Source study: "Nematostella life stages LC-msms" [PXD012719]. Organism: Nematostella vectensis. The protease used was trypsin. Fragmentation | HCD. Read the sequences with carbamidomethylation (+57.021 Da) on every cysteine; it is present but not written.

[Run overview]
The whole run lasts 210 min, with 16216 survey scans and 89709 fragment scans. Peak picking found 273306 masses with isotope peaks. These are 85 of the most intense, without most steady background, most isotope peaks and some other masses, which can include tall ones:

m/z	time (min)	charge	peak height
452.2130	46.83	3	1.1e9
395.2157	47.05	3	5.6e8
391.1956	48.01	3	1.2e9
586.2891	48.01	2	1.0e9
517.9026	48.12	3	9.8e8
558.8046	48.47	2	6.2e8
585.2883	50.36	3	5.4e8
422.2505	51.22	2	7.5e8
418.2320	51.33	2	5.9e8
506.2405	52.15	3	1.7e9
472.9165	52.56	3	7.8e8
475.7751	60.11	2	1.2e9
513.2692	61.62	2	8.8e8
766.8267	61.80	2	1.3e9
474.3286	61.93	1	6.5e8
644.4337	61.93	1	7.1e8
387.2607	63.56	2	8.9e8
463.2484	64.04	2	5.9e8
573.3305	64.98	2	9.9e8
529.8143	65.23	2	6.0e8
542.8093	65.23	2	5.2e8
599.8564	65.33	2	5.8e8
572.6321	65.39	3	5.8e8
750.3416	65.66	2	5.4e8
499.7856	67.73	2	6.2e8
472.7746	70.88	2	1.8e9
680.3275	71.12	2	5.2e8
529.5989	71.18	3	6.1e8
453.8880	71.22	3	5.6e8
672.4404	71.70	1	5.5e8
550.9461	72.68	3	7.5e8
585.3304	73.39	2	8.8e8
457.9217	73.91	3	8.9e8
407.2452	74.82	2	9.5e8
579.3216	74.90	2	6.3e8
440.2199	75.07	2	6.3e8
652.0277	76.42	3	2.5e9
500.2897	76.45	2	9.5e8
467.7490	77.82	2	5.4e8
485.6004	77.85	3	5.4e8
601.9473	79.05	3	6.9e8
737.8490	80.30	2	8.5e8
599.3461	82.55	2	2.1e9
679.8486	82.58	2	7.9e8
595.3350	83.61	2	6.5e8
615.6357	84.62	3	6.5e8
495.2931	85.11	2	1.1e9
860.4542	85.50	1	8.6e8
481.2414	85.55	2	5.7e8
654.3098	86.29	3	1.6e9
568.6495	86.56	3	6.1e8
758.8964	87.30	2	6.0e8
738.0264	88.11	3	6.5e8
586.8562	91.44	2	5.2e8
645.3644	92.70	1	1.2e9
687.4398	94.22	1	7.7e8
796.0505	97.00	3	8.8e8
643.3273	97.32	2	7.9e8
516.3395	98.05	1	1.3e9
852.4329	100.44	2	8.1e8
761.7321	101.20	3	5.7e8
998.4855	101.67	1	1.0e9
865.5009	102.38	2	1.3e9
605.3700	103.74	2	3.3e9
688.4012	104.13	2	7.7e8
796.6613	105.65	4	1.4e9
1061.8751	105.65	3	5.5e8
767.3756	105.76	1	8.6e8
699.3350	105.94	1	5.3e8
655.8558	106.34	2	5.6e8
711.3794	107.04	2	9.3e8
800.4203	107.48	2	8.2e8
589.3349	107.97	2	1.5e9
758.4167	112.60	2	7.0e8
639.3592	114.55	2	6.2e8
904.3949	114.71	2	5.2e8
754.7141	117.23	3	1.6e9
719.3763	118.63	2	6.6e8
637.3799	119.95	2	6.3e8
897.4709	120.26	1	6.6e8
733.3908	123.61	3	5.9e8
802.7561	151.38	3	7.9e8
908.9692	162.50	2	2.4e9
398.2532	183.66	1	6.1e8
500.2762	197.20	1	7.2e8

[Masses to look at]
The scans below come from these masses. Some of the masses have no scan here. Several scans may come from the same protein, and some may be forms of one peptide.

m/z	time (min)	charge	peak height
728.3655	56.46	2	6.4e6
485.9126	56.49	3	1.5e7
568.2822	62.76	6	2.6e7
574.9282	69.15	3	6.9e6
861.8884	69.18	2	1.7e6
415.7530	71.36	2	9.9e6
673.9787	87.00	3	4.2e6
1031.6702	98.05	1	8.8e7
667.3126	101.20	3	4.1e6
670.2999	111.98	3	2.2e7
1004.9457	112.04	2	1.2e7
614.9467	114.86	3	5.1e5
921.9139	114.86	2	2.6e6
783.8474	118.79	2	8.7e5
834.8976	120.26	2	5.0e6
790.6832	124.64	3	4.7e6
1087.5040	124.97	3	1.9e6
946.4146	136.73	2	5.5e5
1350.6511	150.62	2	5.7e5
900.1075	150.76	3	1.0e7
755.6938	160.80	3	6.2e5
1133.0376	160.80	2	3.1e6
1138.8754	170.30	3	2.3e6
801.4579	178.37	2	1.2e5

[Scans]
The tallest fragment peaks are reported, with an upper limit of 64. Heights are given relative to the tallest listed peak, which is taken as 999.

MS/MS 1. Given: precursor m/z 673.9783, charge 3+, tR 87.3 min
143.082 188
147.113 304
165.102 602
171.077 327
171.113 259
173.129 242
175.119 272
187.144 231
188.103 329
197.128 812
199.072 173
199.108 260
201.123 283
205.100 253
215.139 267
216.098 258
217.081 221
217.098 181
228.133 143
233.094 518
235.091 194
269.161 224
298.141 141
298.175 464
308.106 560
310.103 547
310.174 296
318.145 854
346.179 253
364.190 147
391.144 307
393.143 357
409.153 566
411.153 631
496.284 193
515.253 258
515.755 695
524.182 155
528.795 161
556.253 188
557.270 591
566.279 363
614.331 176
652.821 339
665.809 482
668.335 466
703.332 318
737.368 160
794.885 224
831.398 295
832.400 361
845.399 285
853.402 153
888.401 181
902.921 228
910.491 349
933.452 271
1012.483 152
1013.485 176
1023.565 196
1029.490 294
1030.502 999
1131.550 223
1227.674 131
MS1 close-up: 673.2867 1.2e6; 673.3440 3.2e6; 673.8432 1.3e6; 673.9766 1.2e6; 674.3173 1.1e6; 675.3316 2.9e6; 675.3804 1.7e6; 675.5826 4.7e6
Assignment: NTDTDMDGFLTEKEIYK
How sure: confident
Marked peaks: y1 (147.113), a2 (188.103), b2-NH3 (199.072), b2 (216.098), y2 (310.174), y10++ (614.331), y12++ (737.368), y13++ (794.885), y14++ (845.399), y15++ (902.921), y7 (910.491), y8 (1023.565), y10 (1227.674)

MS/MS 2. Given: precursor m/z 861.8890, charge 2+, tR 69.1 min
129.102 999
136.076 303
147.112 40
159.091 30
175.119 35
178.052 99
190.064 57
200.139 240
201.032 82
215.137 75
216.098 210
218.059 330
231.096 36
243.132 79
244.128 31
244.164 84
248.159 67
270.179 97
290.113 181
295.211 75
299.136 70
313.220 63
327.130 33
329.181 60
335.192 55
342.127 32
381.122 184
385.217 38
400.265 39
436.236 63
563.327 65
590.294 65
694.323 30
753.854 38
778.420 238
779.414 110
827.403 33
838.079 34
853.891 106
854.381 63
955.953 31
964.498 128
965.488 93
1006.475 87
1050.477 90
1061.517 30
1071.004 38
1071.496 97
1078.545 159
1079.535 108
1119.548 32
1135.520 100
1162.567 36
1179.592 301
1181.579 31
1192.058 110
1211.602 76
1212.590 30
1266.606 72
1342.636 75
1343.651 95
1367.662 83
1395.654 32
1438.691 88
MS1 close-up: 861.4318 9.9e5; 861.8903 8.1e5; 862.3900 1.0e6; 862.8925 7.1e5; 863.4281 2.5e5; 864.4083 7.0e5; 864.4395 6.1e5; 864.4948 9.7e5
Assignment: GCYYTNWSQYRPK
How sure: confident
Marked peaks: y1-H2O (129.102), imm Y (136.076), y1 (147.112), imm W (159.091), a2 (190.064), b2 (218.059), y2 (244.164), b3 (381.122), y3 (400.265), y4 (563.327), y9++ (590.294), y6 (778.420), y7 (964.498), y8-NH3 (1061.517), y8 (1078.545), y9-NH3 (1162.567), y9 (1179.592), y10 (1342.636), y10 13C (1343.651)

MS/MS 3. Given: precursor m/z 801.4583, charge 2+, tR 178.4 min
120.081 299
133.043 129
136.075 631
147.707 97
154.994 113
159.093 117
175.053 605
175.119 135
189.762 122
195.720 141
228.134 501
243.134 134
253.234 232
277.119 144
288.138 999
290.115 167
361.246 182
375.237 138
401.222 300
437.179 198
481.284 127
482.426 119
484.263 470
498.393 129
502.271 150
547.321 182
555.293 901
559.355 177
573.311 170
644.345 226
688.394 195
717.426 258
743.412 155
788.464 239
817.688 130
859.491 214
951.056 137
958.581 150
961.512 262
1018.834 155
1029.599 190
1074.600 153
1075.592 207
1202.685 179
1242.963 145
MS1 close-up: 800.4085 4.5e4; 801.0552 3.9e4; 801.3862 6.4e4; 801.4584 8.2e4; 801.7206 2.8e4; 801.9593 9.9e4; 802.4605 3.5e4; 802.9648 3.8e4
Assignment: (carb)-MLLTAAVAAGLWTIK
How sure: fairly confident
Marked peaks: imm W (159.093), b1 (175.053), b2 (288.138), y3 (361.246), b3 (401.222), b4-H2O (484.263), b4 (502.271), y4 (547.321), b5-H2O (555.293), b5 (573.311), b6 (644.345), y6 (717.426), b7 (743.412), y7 (788.464), y8 (859.491), y9 (958.581), y10 (1029.599)

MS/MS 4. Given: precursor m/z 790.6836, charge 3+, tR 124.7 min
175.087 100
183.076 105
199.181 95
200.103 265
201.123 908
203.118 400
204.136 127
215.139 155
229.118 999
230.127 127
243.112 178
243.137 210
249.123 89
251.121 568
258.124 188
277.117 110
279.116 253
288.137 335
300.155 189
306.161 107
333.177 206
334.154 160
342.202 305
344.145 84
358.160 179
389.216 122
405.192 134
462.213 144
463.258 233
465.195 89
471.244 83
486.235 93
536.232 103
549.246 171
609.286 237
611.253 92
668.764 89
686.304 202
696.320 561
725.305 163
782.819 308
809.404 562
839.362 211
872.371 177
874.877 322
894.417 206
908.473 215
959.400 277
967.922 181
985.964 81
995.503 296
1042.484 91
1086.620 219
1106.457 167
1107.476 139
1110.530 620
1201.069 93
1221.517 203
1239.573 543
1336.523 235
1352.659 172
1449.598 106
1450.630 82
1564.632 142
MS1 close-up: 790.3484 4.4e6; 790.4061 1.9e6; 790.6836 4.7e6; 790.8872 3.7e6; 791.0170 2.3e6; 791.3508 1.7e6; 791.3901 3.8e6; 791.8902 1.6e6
Assignment: GVMFWAIDLDDFSGEHCGQGK picked at isotope +1
How sure: confident
Marked peaks: y2 (204.136), b3 (288.137), internal-AID (300.155), internal-IDL (342.202), internal-DLD (344.145), y4 (389.216), internal-FWA (405.192), internal-MFW (465.195), internal-WAID (486.235), internal-MFWA (536.232), y5 (549.246), y11++ (611.253), y12++ (668.764), y6 (686.304), y13++ (725.305), y14++ (782.819), y15++ (839.362), y8 (872.371), y16++ (874.877), y9 (959.400), y17++ (967.922), y10 (1106.457), y12 (1336.523), y13 (1449.598), y14 (1564.632)

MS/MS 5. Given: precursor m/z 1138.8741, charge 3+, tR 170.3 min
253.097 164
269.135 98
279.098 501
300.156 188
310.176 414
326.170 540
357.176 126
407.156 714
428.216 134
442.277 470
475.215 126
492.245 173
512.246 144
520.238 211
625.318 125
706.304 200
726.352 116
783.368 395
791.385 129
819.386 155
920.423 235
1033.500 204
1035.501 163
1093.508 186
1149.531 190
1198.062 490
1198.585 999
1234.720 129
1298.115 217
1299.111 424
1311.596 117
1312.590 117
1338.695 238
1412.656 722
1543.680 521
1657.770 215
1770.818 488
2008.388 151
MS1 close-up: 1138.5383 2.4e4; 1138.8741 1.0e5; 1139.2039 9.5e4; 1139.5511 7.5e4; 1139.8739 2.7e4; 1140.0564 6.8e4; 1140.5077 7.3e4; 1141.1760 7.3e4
Assignment: GAYDIADIAEPLDWINLMTYDLHGTWEYK picked at isotope +1
How sure: confident
Marked peaks: internal-YD (279.098), internal-DIA (300.156), y2 (310.176), internal-PLD (326.170), b4 (407.156), a5 (492.245), internal-PLDW (512.246), b5 (520.238), b7 (706.304), y5 (726.352), y6 (783.368), b8 (819.386), y7 (920.423), y8 (1033.500), y16++ (1035.501), y18++ (1149.531), y19++ (1198.062), y21++ (1298.115), y10 (1311.596), y10 13C (1312.590), y11 (1412.656), y12 (1543.680), y14 (1770.818)

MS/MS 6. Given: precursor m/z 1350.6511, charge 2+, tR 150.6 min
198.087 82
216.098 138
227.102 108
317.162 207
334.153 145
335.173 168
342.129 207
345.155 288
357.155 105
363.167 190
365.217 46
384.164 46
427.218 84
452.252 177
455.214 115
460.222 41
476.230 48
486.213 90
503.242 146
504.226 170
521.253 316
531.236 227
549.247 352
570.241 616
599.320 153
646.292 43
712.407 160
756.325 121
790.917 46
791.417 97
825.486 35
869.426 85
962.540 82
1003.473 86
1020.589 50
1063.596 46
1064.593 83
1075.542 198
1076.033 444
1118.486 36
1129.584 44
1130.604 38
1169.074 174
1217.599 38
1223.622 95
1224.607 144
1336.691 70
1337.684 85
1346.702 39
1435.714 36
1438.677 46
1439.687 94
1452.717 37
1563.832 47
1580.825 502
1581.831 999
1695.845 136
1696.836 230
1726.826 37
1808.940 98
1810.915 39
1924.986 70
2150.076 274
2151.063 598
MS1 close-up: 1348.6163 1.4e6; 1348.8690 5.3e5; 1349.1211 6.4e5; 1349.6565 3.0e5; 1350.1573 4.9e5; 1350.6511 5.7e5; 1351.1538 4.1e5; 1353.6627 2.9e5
Assignment: GGTFWPEDIDPFLCTHILFSFAK picked at isotope +2
How sure: confident
Marked peaks: b3-H2O (198.087), b3 (216.098), a4 (335.173), internal-PED (342.129), b4-H2O (345.155), b4 (363.167), y3 (365.217), y4 (452.252), internal-PEDI (455.214), a5 (521.253), b5-H2O (531.236), b5 (549.247), internal-PEDID (570.241), y5 (599.320), b6 (646.292), y6 (712.407), y13++ (790.917), y13++ 13C (791.417), y7 (825.486), y8 (962.540), y9 (1063.596), y9 13C (1064.593), y18++ (1075.542), b10 (1118.486), y10 (1223.622), y11 (1336.691), y11 13C (1337.684), y13-NH3 (1563.832), y13 (1580.825), y13 13C (1581.831), y14 (1695.845), y14 13C (1696.836), y15 (1808.940), y18 (2150.076), y18 13C (2151.063)

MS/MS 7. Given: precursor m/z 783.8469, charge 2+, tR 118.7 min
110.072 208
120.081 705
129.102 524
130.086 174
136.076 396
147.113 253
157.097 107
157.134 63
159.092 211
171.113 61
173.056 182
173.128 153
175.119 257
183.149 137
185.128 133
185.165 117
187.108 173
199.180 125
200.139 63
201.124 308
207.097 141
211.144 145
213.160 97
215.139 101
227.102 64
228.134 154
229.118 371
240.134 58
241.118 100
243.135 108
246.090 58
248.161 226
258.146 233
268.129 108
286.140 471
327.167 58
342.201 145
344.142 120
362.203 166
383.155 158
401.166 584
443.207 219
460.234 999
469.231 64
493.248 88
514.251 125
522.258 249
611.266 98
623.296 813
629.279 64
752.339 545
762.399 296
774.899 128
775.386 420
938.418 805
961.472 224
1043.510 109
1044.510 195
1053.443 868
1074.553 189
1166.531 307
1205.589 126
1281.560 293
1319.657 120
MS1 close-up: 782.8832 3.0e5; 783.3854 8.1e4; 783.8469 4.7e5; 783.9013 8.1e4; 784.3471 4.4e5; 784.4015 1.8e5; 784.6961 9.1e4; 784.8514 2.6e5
Assignment: DGLDLDWEYPGMR
How sure: confident
Marked peaks: imm Y (136.076), imm W (159.092), internal-GL (171.113), b2 (173.056), y1 (175.119), internal-LD-CO (201.124), internal-LD (229.118), a3 (258.146), b3-H2O (268.129), b3 (286.140), internal-LDL (342.201), internal-DLD (344.142), b4-H2O (383.155), b4 (401.166), y4-NH3 (443.207), y4 (460.234), b5 (514.251), b6-H2O (611.266), y5 (623.296), b6 (629.279), y6 (752.339), y7 (938.418), y8 (1053.443), y9 (1166.531), y10 (1281.560)

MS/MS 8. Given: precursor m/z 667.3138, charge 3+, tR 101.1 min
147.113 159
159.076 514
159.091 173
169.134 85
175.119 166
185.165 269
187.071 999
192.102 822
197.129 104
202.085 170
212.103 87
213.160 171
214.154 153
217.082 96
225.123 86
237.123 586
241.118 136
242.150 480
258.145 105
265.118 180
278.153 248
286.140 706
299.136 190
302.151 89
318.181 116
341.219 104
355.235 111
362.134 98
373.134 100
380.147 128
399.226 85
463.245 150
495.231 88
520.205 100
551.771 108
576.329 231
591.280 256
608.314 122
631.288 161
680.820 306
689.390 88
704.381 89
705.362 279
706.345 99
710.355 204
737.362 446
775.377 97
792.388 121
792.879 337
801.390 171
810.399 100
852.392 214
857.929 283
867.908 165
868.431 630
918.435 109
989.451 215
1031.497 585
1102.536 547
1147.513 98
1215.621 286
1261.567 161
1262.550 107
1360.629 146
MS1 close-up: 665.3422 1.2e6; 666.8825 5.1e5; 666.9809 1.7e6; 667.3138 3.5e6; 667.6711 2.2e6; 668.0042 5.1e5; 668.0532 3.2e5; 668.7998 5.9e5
Assignment: YTDAEGFLAYYEICKR picked at isotope +1
How sure: confident
Marked peaks: y1 (175.119), a2 (237.123), b2 (265.118), internal-GFL (318.181), b3-H2O (362.134), internal-DAEG (373.134), b3 (380.147), y3 (463.245), y8++ (551.771), y4 (576.329), y9++ (608.314), y11++ (710.355), y13-H2O++ (801.390), y13++ (810.399), y14++ (867.908), y6 (868.431), y15++ (918.435), y7 (1031.497), y8 (1102.536), y9 (1215.621)

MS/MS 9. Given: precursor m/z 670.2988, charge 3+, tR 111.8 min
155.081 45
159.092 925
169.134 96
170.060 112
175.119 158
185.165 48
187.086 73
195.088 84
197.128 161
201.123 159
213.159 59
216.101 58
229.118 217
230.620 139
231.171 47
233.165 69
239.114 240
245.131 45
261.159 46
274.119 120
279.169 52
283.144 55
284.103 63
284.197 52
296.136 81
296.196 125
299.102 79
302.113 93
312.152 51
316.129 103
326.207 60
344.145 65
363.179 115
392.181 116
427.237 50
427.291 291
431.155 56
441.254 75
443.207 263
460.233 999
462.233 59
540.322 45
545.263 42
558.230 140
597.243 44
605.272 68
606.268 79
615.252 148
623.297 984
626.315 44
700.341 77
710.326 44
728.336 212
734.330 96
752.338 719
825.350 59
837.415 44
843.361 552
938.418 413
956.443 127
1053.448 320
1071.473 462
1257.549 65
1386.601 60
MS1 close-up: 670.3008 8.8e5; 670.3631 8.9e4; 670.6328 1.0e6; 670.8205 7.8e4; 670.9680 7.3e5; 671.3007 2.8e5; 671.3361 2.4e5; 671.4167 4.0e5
Compared with scan 7, the neutral mass is about 442.20 Da heavier. The peaks in common include that scan's y1, y4, y5, y6, y7 and y8. Shifted by that mass: scan 7's b2 to 615.252 (b6 here), b3 to 728.336 (b7 here), b4 to 843.361 (b8 here), b5 to 956.443 (b9 here), b6 to 1071.473 (b10 here).
Assignment: THGFDGLDLDWEYPGMR
How sure: confident
Marked peaks: internal-PG (155.081), imm W (159.092), y1 (175.119), internal-HG (195.088), internal-LD-CO (201.123), internal-LD (229.118), y4++ (230.620), b2 (239.114), internal-DW-CO (274.119), b3 (296.136), internal-DW (302.113), y5++ (312.152), internal-WE (316.129), internal-DLD (344.145), y3 (363.179), internal-DWE (431.155), b4 (443.207), y4 (460.233), b5 (558.230), b6-H2O (597.243), y5-NH3 (606.268), b6 (615.252), y5 (623.297), a7 (700.341), b7-H2O (710.326), b7 (728.336), y6-H2O (734.330), y6 (752.338), b8-H2O (825.350), b8 (843.361), y7 (938.418), b9 (956.443), y8 (1053.448), b10 (1071.473), b11 (1257.549), b12 (1386.601)

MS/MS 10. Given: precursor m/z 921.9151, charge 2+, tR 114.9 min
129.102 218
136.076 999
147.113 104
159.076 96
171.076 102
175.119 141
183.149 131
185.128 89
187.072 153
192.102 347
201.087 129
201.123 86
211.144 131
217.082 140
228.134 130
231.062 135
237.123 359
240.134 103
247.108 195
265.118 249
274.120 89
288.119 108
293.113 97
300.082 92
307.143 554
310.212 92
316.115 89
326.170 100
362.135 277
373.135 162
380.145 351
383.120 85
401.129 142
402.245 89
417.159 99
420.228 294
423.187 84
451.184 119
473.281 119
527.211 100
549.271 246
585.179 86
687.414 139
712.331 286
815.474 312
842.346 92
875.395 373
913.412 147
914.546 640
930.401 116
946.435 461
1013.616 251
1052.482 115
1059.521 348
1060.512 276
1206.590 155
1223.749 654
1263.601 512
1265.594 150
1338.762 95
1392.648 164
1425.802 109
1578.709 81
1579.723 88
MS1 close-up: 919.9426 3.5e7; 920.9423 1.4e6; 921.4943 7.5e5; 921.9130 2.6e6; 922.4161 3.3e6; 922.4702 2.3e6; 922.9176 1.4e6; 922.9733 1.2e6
Assignment: YTDAEGFLAYYEICK
How sure: confident
Marked peaks: y1-H2O (129.102), imm Y (136.076), y1 (147.113), internal-DA-CO (159.076), internal-LA (185.128), internal-DA (187.072), internal-AE (201.087), internal-TD (217.082), a2 (237.123), b2-H2O (247.108), b2 (265.118), internal-IC (274.120), internal-TDA (288.119), internal-YE (293.113), y2 (307.143), internal-DAE (316.115), b3-H2O (362.135), internal-DAEG (373.135), b3 (380.145), internal-TDAE (417.159), y3 (420.228), a4 (423.187), b4 (451.184), internal-AYYE (527.211), y4 (549.271), y5 (712.331), y6 (875.395), parent-NH3++ (913.412), y7 (946.435), y8 (1059.521), y9 (1206.590), y10 (1263.601), y11 (1392.648), y13 (1578.709), y13 13C (1579.723)

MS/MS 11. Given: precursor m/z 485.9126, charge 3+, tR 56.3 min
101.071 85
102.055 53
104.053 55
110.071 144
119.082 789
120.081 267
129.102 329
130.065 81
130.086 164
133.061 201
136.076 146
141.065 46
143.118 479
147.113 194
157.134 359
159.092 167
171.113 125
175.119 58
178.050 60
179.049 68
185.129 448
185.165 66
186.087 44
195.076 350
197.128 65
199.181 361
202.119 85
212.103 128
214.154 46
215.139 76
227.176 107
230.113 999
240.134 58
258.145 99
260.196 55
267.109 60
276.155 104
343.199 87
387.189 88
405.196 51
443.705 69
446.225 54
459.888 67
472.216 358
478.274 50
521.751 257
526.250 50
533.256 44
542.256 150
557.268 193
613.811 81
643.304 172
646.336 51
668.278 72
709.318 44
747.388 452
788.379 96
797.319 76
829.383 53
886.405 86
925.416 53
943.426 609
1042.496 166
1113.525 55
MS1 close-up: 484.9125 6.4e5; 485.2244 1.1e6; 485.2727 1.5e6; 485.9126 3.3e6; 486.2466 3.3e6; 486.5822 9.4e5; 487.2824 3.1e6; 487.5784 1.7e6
Assignment: TQIAVGGWTHEEK
How sure: confident
Marked peaks: imm Q (101.071), imm E (102.055), imm H (110.071), y1-H2O (129.102), y1-NH3 (130.086), internal-AV-CO (143.118), y1 (147.113), internal-IA-CO (157.134), imm W (159.092), internal-AV (171.113), internal-IA (185.129), a2 (202.119), b2-H2O (212.103), b2 (230.113), y2-H2O (258.145), internal-HE (267.109), y2 (276.155), b3 (343.199), y3-H2O (387.189), y3 (405.196), y7++ (443.705), y8++ (472.216), y9++ (521.751), y4 (542.256), y10++ (557.268), y11++ (613.811), y5 (643.304), y6 (829.383), y7 (886.405), y8-H2O (925.416), y8 (943.426), y9 (1042.496), y10 (1113.525)

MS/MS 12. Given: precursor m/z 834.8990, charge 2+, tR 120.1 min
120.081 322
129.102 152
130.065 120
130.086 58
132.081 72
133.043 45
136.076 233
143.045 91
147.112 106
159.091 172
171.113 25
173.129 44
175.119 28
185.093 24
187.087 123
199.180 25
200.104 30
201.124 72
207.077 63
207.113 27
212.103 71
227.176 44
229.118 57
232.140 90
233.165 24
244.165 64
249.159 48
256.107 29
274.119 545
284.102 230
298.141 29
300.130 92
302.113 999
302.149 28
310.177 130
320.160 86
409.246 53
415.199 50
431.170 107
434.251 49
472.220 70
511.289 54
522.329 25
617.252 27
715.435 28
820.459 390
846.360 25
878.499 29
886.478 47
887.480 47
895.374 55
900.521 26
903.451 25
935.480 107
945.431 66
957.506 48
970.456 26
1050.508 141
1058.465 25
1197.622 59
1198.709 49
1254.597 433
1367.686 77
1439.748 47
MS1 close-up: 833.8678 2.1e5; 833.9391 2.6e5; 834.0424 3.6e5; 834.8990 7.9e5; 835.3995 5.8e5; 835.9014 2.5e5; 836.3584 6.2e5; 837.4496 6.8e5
Assignment: DWIGFDDPNSLVYK
How sure: confident
Marked peaks: imm F (120.081), y1-H2O (129.102), y1-NH3 (130.086), imm Y (136.076), y1 (147.112), imm W (159.091), internal-IG (171.113), internal-SL-CO (173.129), internal-SL (201.124), internal-PN (212.103), a2 (274.119), b2-H2O (284.102), b2 (302.113), y2 (310.177), y3 (409.246), b3 (415.199), b4 (472.220), internal-PNSLV (511.289), y4 (522.329), y7 (820.459), y8 (935.480), y9 (1050.508), y11 (1254.597), y12 (1367.686)

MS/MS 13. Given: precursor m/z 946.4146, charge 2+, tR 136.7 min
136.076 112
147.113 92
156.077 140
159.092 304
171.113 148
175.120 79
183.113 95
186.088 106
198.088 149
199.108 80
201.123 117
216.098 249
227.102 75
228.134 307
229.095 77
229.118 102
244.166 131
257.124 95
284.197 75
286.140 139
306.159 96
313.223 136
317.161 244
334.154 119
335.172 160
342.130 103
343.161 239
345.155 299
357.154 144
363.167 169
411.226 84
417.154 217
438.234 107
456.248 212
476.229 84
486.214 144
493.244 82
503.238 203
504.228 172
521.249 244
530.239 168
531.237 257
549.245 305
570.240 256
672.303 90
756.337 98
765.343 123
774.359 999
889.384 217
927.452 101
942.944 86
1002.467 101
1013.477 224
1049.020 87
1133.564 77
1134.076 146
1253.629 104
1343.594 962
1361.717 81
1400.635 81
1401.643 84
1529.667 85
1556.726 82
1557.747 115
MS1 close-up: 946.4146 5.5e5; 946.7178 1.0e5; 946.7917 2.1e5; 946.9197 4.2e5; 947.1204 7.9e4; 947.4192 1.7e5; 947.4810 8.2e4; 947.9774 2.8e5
Assignment: GGTFWPEDIDPFLCTH
How sure: confident
Marked peaks: y1 (156.077), imm W (159.092), b3-H2O (198.088), internal-PE-CO (199.108), internal-DI-CO (201.123), b3 (216.098), internal-PE (227.102), internal-DI (229.118), y2 (257.124), internal-FW-CO (306.159), internal-FW (334.154), a4 (335.172), internal-PED (342.130), b4-H2O (345.155), b4 (363.167), y3 (417.154), a5 (521.249), y4 (530.239), b5-H2O (531.237), b5 (549.245), internal-PEDID (570.240), y11++ (672.303), y12++ (765.343), y6 (774.359), y7 (889.384), y8 (1002.467), y11 (1343.594), y12 (1529.667)

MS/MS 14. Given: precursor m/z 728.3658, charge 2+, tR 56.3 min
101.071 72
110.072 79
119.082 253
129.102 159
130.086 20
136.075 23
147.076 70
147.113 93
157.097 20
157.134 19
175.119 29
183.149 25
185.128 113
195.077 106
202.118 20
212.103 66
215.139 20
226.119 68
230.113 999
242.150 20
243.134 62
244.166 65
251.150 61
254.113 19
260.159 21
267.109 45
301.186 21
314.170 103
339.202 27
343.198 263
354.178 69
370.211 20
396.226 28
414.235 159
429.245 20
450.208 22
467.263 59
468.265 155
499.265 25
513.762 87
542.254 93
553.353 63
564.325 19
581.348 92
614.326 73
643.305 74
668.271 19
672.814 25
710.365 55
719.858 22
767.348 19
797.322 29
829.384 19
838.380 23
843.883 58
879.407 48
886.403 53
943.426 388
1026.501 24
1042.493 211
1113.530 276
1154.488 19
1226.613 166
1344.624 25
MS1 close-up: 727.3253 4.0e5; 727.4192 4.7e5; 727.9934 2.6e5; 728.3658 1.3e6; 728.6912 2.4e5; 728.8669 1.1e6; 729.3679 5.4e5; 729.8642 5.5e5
The same neutral mass as scan 11, at another charge and at about the same time. Recurring here: scan 11's y1, y4, y5, y6, y7, y8, y9 and y10.
Assignment: TQIAVGGWTHEEK
How sure: confident
Marked peaks: imm Q (101.071), imm H (110.072), y1-H2O (129.102), y1-NH3 (130.086), y1 (147.113), internal-VG (157.097), internal-IA-CO (157.134), internal-IA (185.128), a2 (202.118), b2-H2O (212.103), b2 (230.113), internal-QI (242.150), internal-HE (267.109), b3 (343.198), b4-H2O (396.226), b4 (414.235), y4 (542.254), y5 (643.305), parent-NH3++ (719.858), y6 (829.384), y7 (886.403), y8 (943.426), y9 (1042.493), y10 (1113.530), y11 (1226.613)

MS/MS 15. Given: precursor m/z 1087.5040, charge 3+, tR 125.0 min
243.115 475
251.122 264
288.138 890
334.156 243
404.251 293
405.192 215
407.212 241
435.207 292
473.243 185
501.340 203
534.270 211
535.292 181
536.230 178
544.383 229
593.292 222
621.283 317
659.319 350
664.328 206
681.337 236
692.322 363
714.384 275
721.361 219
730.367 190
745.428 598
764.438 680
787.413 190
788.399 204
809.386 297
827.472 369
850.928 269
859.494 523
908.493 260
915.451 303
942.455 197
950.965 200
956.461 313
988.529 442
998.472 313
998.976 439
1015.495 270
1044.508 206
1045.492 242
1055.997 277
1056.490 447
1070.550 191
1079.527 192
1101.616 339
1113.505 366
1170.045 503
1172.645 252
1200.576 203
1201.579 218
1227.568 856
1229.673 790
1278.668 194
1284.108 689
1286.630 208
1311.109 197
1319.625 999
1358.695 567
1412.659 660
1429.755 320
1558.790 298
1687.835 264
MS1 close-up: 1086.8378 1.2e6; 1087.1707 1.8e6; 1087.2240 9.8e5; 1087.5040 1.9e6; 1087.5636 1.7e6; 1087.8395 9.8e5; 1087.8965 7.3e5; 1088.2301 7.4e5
Assignment: GVMFWAIDLDDFSGEHCGQGKYPLMSAVK picked at isotope +2
How sure: confident
Marked peaks: b3 (288.138), y4 (404.251), internal-FWA (405.192), a4 (407.212), b4 (435.207), y5 (535.292), internal-MFWA (536.230), a5 (593.292), b5 (621.283), a6 (664.328), b6 (692.322), y7 (745.428), y14++ (788.399), y8 (908.493), y18++ (998.472), y18++ 13C (998.976), b9-H2O (1015.495), y19++ (1055.997), y19++ 13C (1056.490), y20++ (1113.505), y21++ (1170.045), y22++ (1227.568), y23++ (1284.108), y24-NH3++ (1311.109), y24++ (1319.625), y25++ (1412.659)

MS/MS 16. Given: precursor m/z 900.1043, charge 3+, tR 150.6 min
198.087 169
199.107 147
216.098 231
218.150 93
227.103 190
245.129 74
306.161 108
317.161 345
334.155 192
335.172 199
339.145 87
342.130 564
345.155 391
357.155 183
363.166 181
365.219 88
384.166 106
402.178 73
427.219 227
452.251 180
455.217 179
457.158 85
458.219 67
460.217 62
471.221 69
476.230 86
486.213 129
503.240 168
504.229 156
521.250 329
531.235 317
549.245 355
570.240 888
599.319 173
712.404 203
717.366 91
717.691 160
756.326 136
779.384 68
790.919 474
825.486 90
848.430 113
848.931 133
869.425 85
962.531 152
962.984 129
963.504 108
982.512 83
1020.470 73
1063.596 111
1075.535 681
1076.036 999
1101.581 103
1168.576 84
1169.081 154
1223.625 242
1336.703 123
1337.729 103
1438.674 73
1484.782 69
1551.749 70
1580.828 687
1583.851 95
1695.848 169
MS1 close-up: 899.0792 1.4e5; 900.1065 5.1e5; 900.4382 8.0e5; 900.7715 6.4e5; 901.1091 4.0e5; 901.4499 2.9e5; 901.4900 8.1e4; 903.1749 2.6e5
Against scan 13, this peptide measures about 806.48 Da heavier. Shared peaks include that scan's b3, b4 and b5. Shifted by that mass: that scan's y2 to 1063.596 (y9 here), y3 to 1223.625 (y10 here), y4 to 1336.703 (y11 here), y6 to 1580.828 (y13 here), y7 to 1695.848 (y14 here).
Assignment: GGTFWPEDIDPFLCTHILFSFAK
How sure: confident
Marked peaks: b3-H2O (198.087), internal-PE-CO (199.107), b3 (216.098), y2 (218.150), internal-PE (227.103), internal-PF (245.129), internal-FW-CO (306.161), internal-FW (334.155), a4 (335.172), internal-PED (342.130), b4-H2O (345.155), b4 (363.166), y3 (365.219), y4 (452.251), internal-PEDI (455.217), a5 (521.250), b5-H2O (531.235), b5 (549.245), internal-PEDID (570.240), y5 (599.319), y6 (712.404), y13++ (790.919), y7 (825.486), y14++ (848.430), y14++ 13C (848.931), y9 (1063.596), y18++ (1075.535), y18++ 13C (1076.036), y19++ (1168.576), y19++ 13C (1169.081), y10 (1223.625), y11 (1336.703), y13 (1580.828), y14 (1695.848)

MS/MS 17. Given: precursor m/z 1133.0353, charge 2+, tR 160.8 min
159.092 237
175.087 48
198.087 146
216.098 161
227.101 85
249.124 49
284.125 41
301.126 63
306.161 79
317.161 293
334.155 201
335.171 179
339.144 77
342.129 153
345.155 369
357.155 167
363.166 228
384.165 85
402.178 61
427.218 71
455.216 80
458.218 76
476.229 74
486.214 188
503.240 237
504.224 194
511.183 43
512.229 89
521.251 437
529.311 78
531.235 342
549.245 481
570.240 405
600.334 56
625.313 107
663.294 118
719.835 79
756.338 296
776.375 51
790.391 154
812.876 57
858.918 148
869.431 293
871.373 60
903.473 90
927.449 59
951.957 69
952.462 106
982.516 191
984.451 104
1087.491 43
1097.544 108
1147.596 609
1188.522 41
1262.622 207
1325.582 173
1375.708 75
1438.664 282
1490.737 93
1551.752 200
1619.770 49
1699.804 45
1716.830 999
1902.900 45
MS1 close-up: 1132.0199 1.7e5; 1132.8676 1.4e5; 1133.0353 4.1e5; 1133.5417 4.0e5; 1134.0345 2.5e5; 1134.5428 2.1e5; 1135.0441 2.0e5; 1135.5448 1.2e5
Compared with scan 13, this peptide measures about 373.24 Da heavier. Recurring here: scan 13's b3, b4 and b5. Moved by the same mass: that scan's y1 to 529.311 (y4 here), y3 to 790.391 (y6 here), y4 to 903.473 (y7 here), y6 to 1147.596 (y9 here), y7 to 1262.622 (y10 here).
Assignment: GGTFWPEDIDPFLCTHILF
How sure: confident
Marked peaks: imm W (159.092), b3-H2O (198.087), b3 (216.098), internal-PE (227.101), internal-TF (249.124), internal-FW-CO (306.161), internal-FW (334.155), a4 (335.171), internal-PED (342.129), b4-H2O (345.155), b4 (363.166), internal-PEDI (455.216), internal-LCTH (512.229), a5 (521.251), y4 (529.311), b5-H2O (531.235), b5 (549.245), internal-PEDID (570.240), y6 (790.391), y14++ (858.918), y7 (903.473), y15++ (951.957), y15++ 13C (952.462), y9 (1147.596), y10 (1262.622), y11 (1375.708), y12 (1490.737), y13 (1619.770), y14 (1716.830), y15 (1902.900)

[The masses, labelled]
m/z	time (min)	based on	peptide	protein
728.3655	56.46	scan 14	TQIAVGGWTHEEK	GH18 domain-containing protein (A7S773)
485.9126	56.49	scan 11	TQIAVGGWTHEEK	GH18 domain-containing protein (A7S773)
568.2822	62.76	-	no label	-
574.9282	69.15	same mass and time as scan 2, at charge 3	GCYYTNWSQYRPK	GH18 domain-containing protein (A7S773)
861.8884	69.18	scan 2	GCYYTNWSQYRPK	GH18 domain-containing protein (A7S773)
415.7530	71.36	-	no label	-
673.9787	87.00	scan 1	NTDTDMDGFLTEKEIYK	Reticulocalbin-3 (A7SYN5)
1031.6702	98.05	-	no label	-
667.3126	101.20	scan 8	YTDAEGFLAYYEICKR picked at isotope +1	GH18 domain-containing protein (A7S773)
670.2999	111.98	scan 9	THGFDGLDLDWEYPGMR	GH18 domain-containing protein (A7S773)
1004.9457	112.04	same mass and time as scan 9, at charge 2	THGFDGLDLDWEYPGMR	GH18 domain-containing protein (A7S773)
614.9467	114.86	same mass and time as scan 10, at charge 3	YTDAEGFLAYYEICK	GH18 domain-containing protein (A7S773)
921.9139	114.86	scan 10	YTDAEGFLAYYEICK	GH18 domain-containing protein (A7S773)
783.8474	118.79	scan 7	DGLDLDWEYPGMR	GH18 domain-containing protein (A7S773)
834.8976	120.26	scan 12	DWIGFDDPNSLVYK	GH18 domain-containing protein (A7S773)
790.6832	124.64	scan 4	GVMFWAIDLDDFSGEHCGQGK picked at isotope +1	GH18 domain-containing protein (A7S773)
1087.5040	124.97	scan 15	GVMFWAIDLDDFSGEHCGQGKYPLMSAVK picked at isotope +2	GH18 domain-containing protein (A7S773)
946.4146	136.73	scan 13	GGTFWPEDIDPFLCTH	GH18 domain-containing protein (A7S773)
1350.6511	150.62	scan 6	GGTFWPEDIDPFLCTHILFSFAK picked at isotope +2	GH18 domain-containing protein (A7S773)
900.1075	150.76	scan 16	GGTFWPEDIDPFLCTHILFSFAK	GH18 domain-containing protein (A7S773)
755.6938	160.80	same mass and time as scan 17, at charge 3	GGTFWPEDIDPFLCTHILF	GH18 domain-containing protein (A7S773)
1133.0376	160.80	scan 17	GGTFWPEDIDPFLCTHILF	GH18 domain-containing protein (A7S773)
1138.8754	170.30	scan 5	GAYDIADIAEPLDWINLMTYDLHGTWEYK picked at isotope +1	GH18 domain-containing protein (A7S773)
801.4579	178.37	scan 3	(carb)-MLLTAAVAAGLWTIK	GH18 domain-containing protein (A7S773)

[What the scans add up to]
- Scans 2, 3, 4, 5, 6, 7, 8, 9, 10, 11, 12, 13, 14, 15, 16 and 17: 14 peptides of GH18 domain-containing protein (NEMVEDRAFT_v1g107265, A7S773). These scans cover residues 24-59, 93-105, 132-148, 182-225, 304-319, 339-352 and 364-392 of its 457 residues.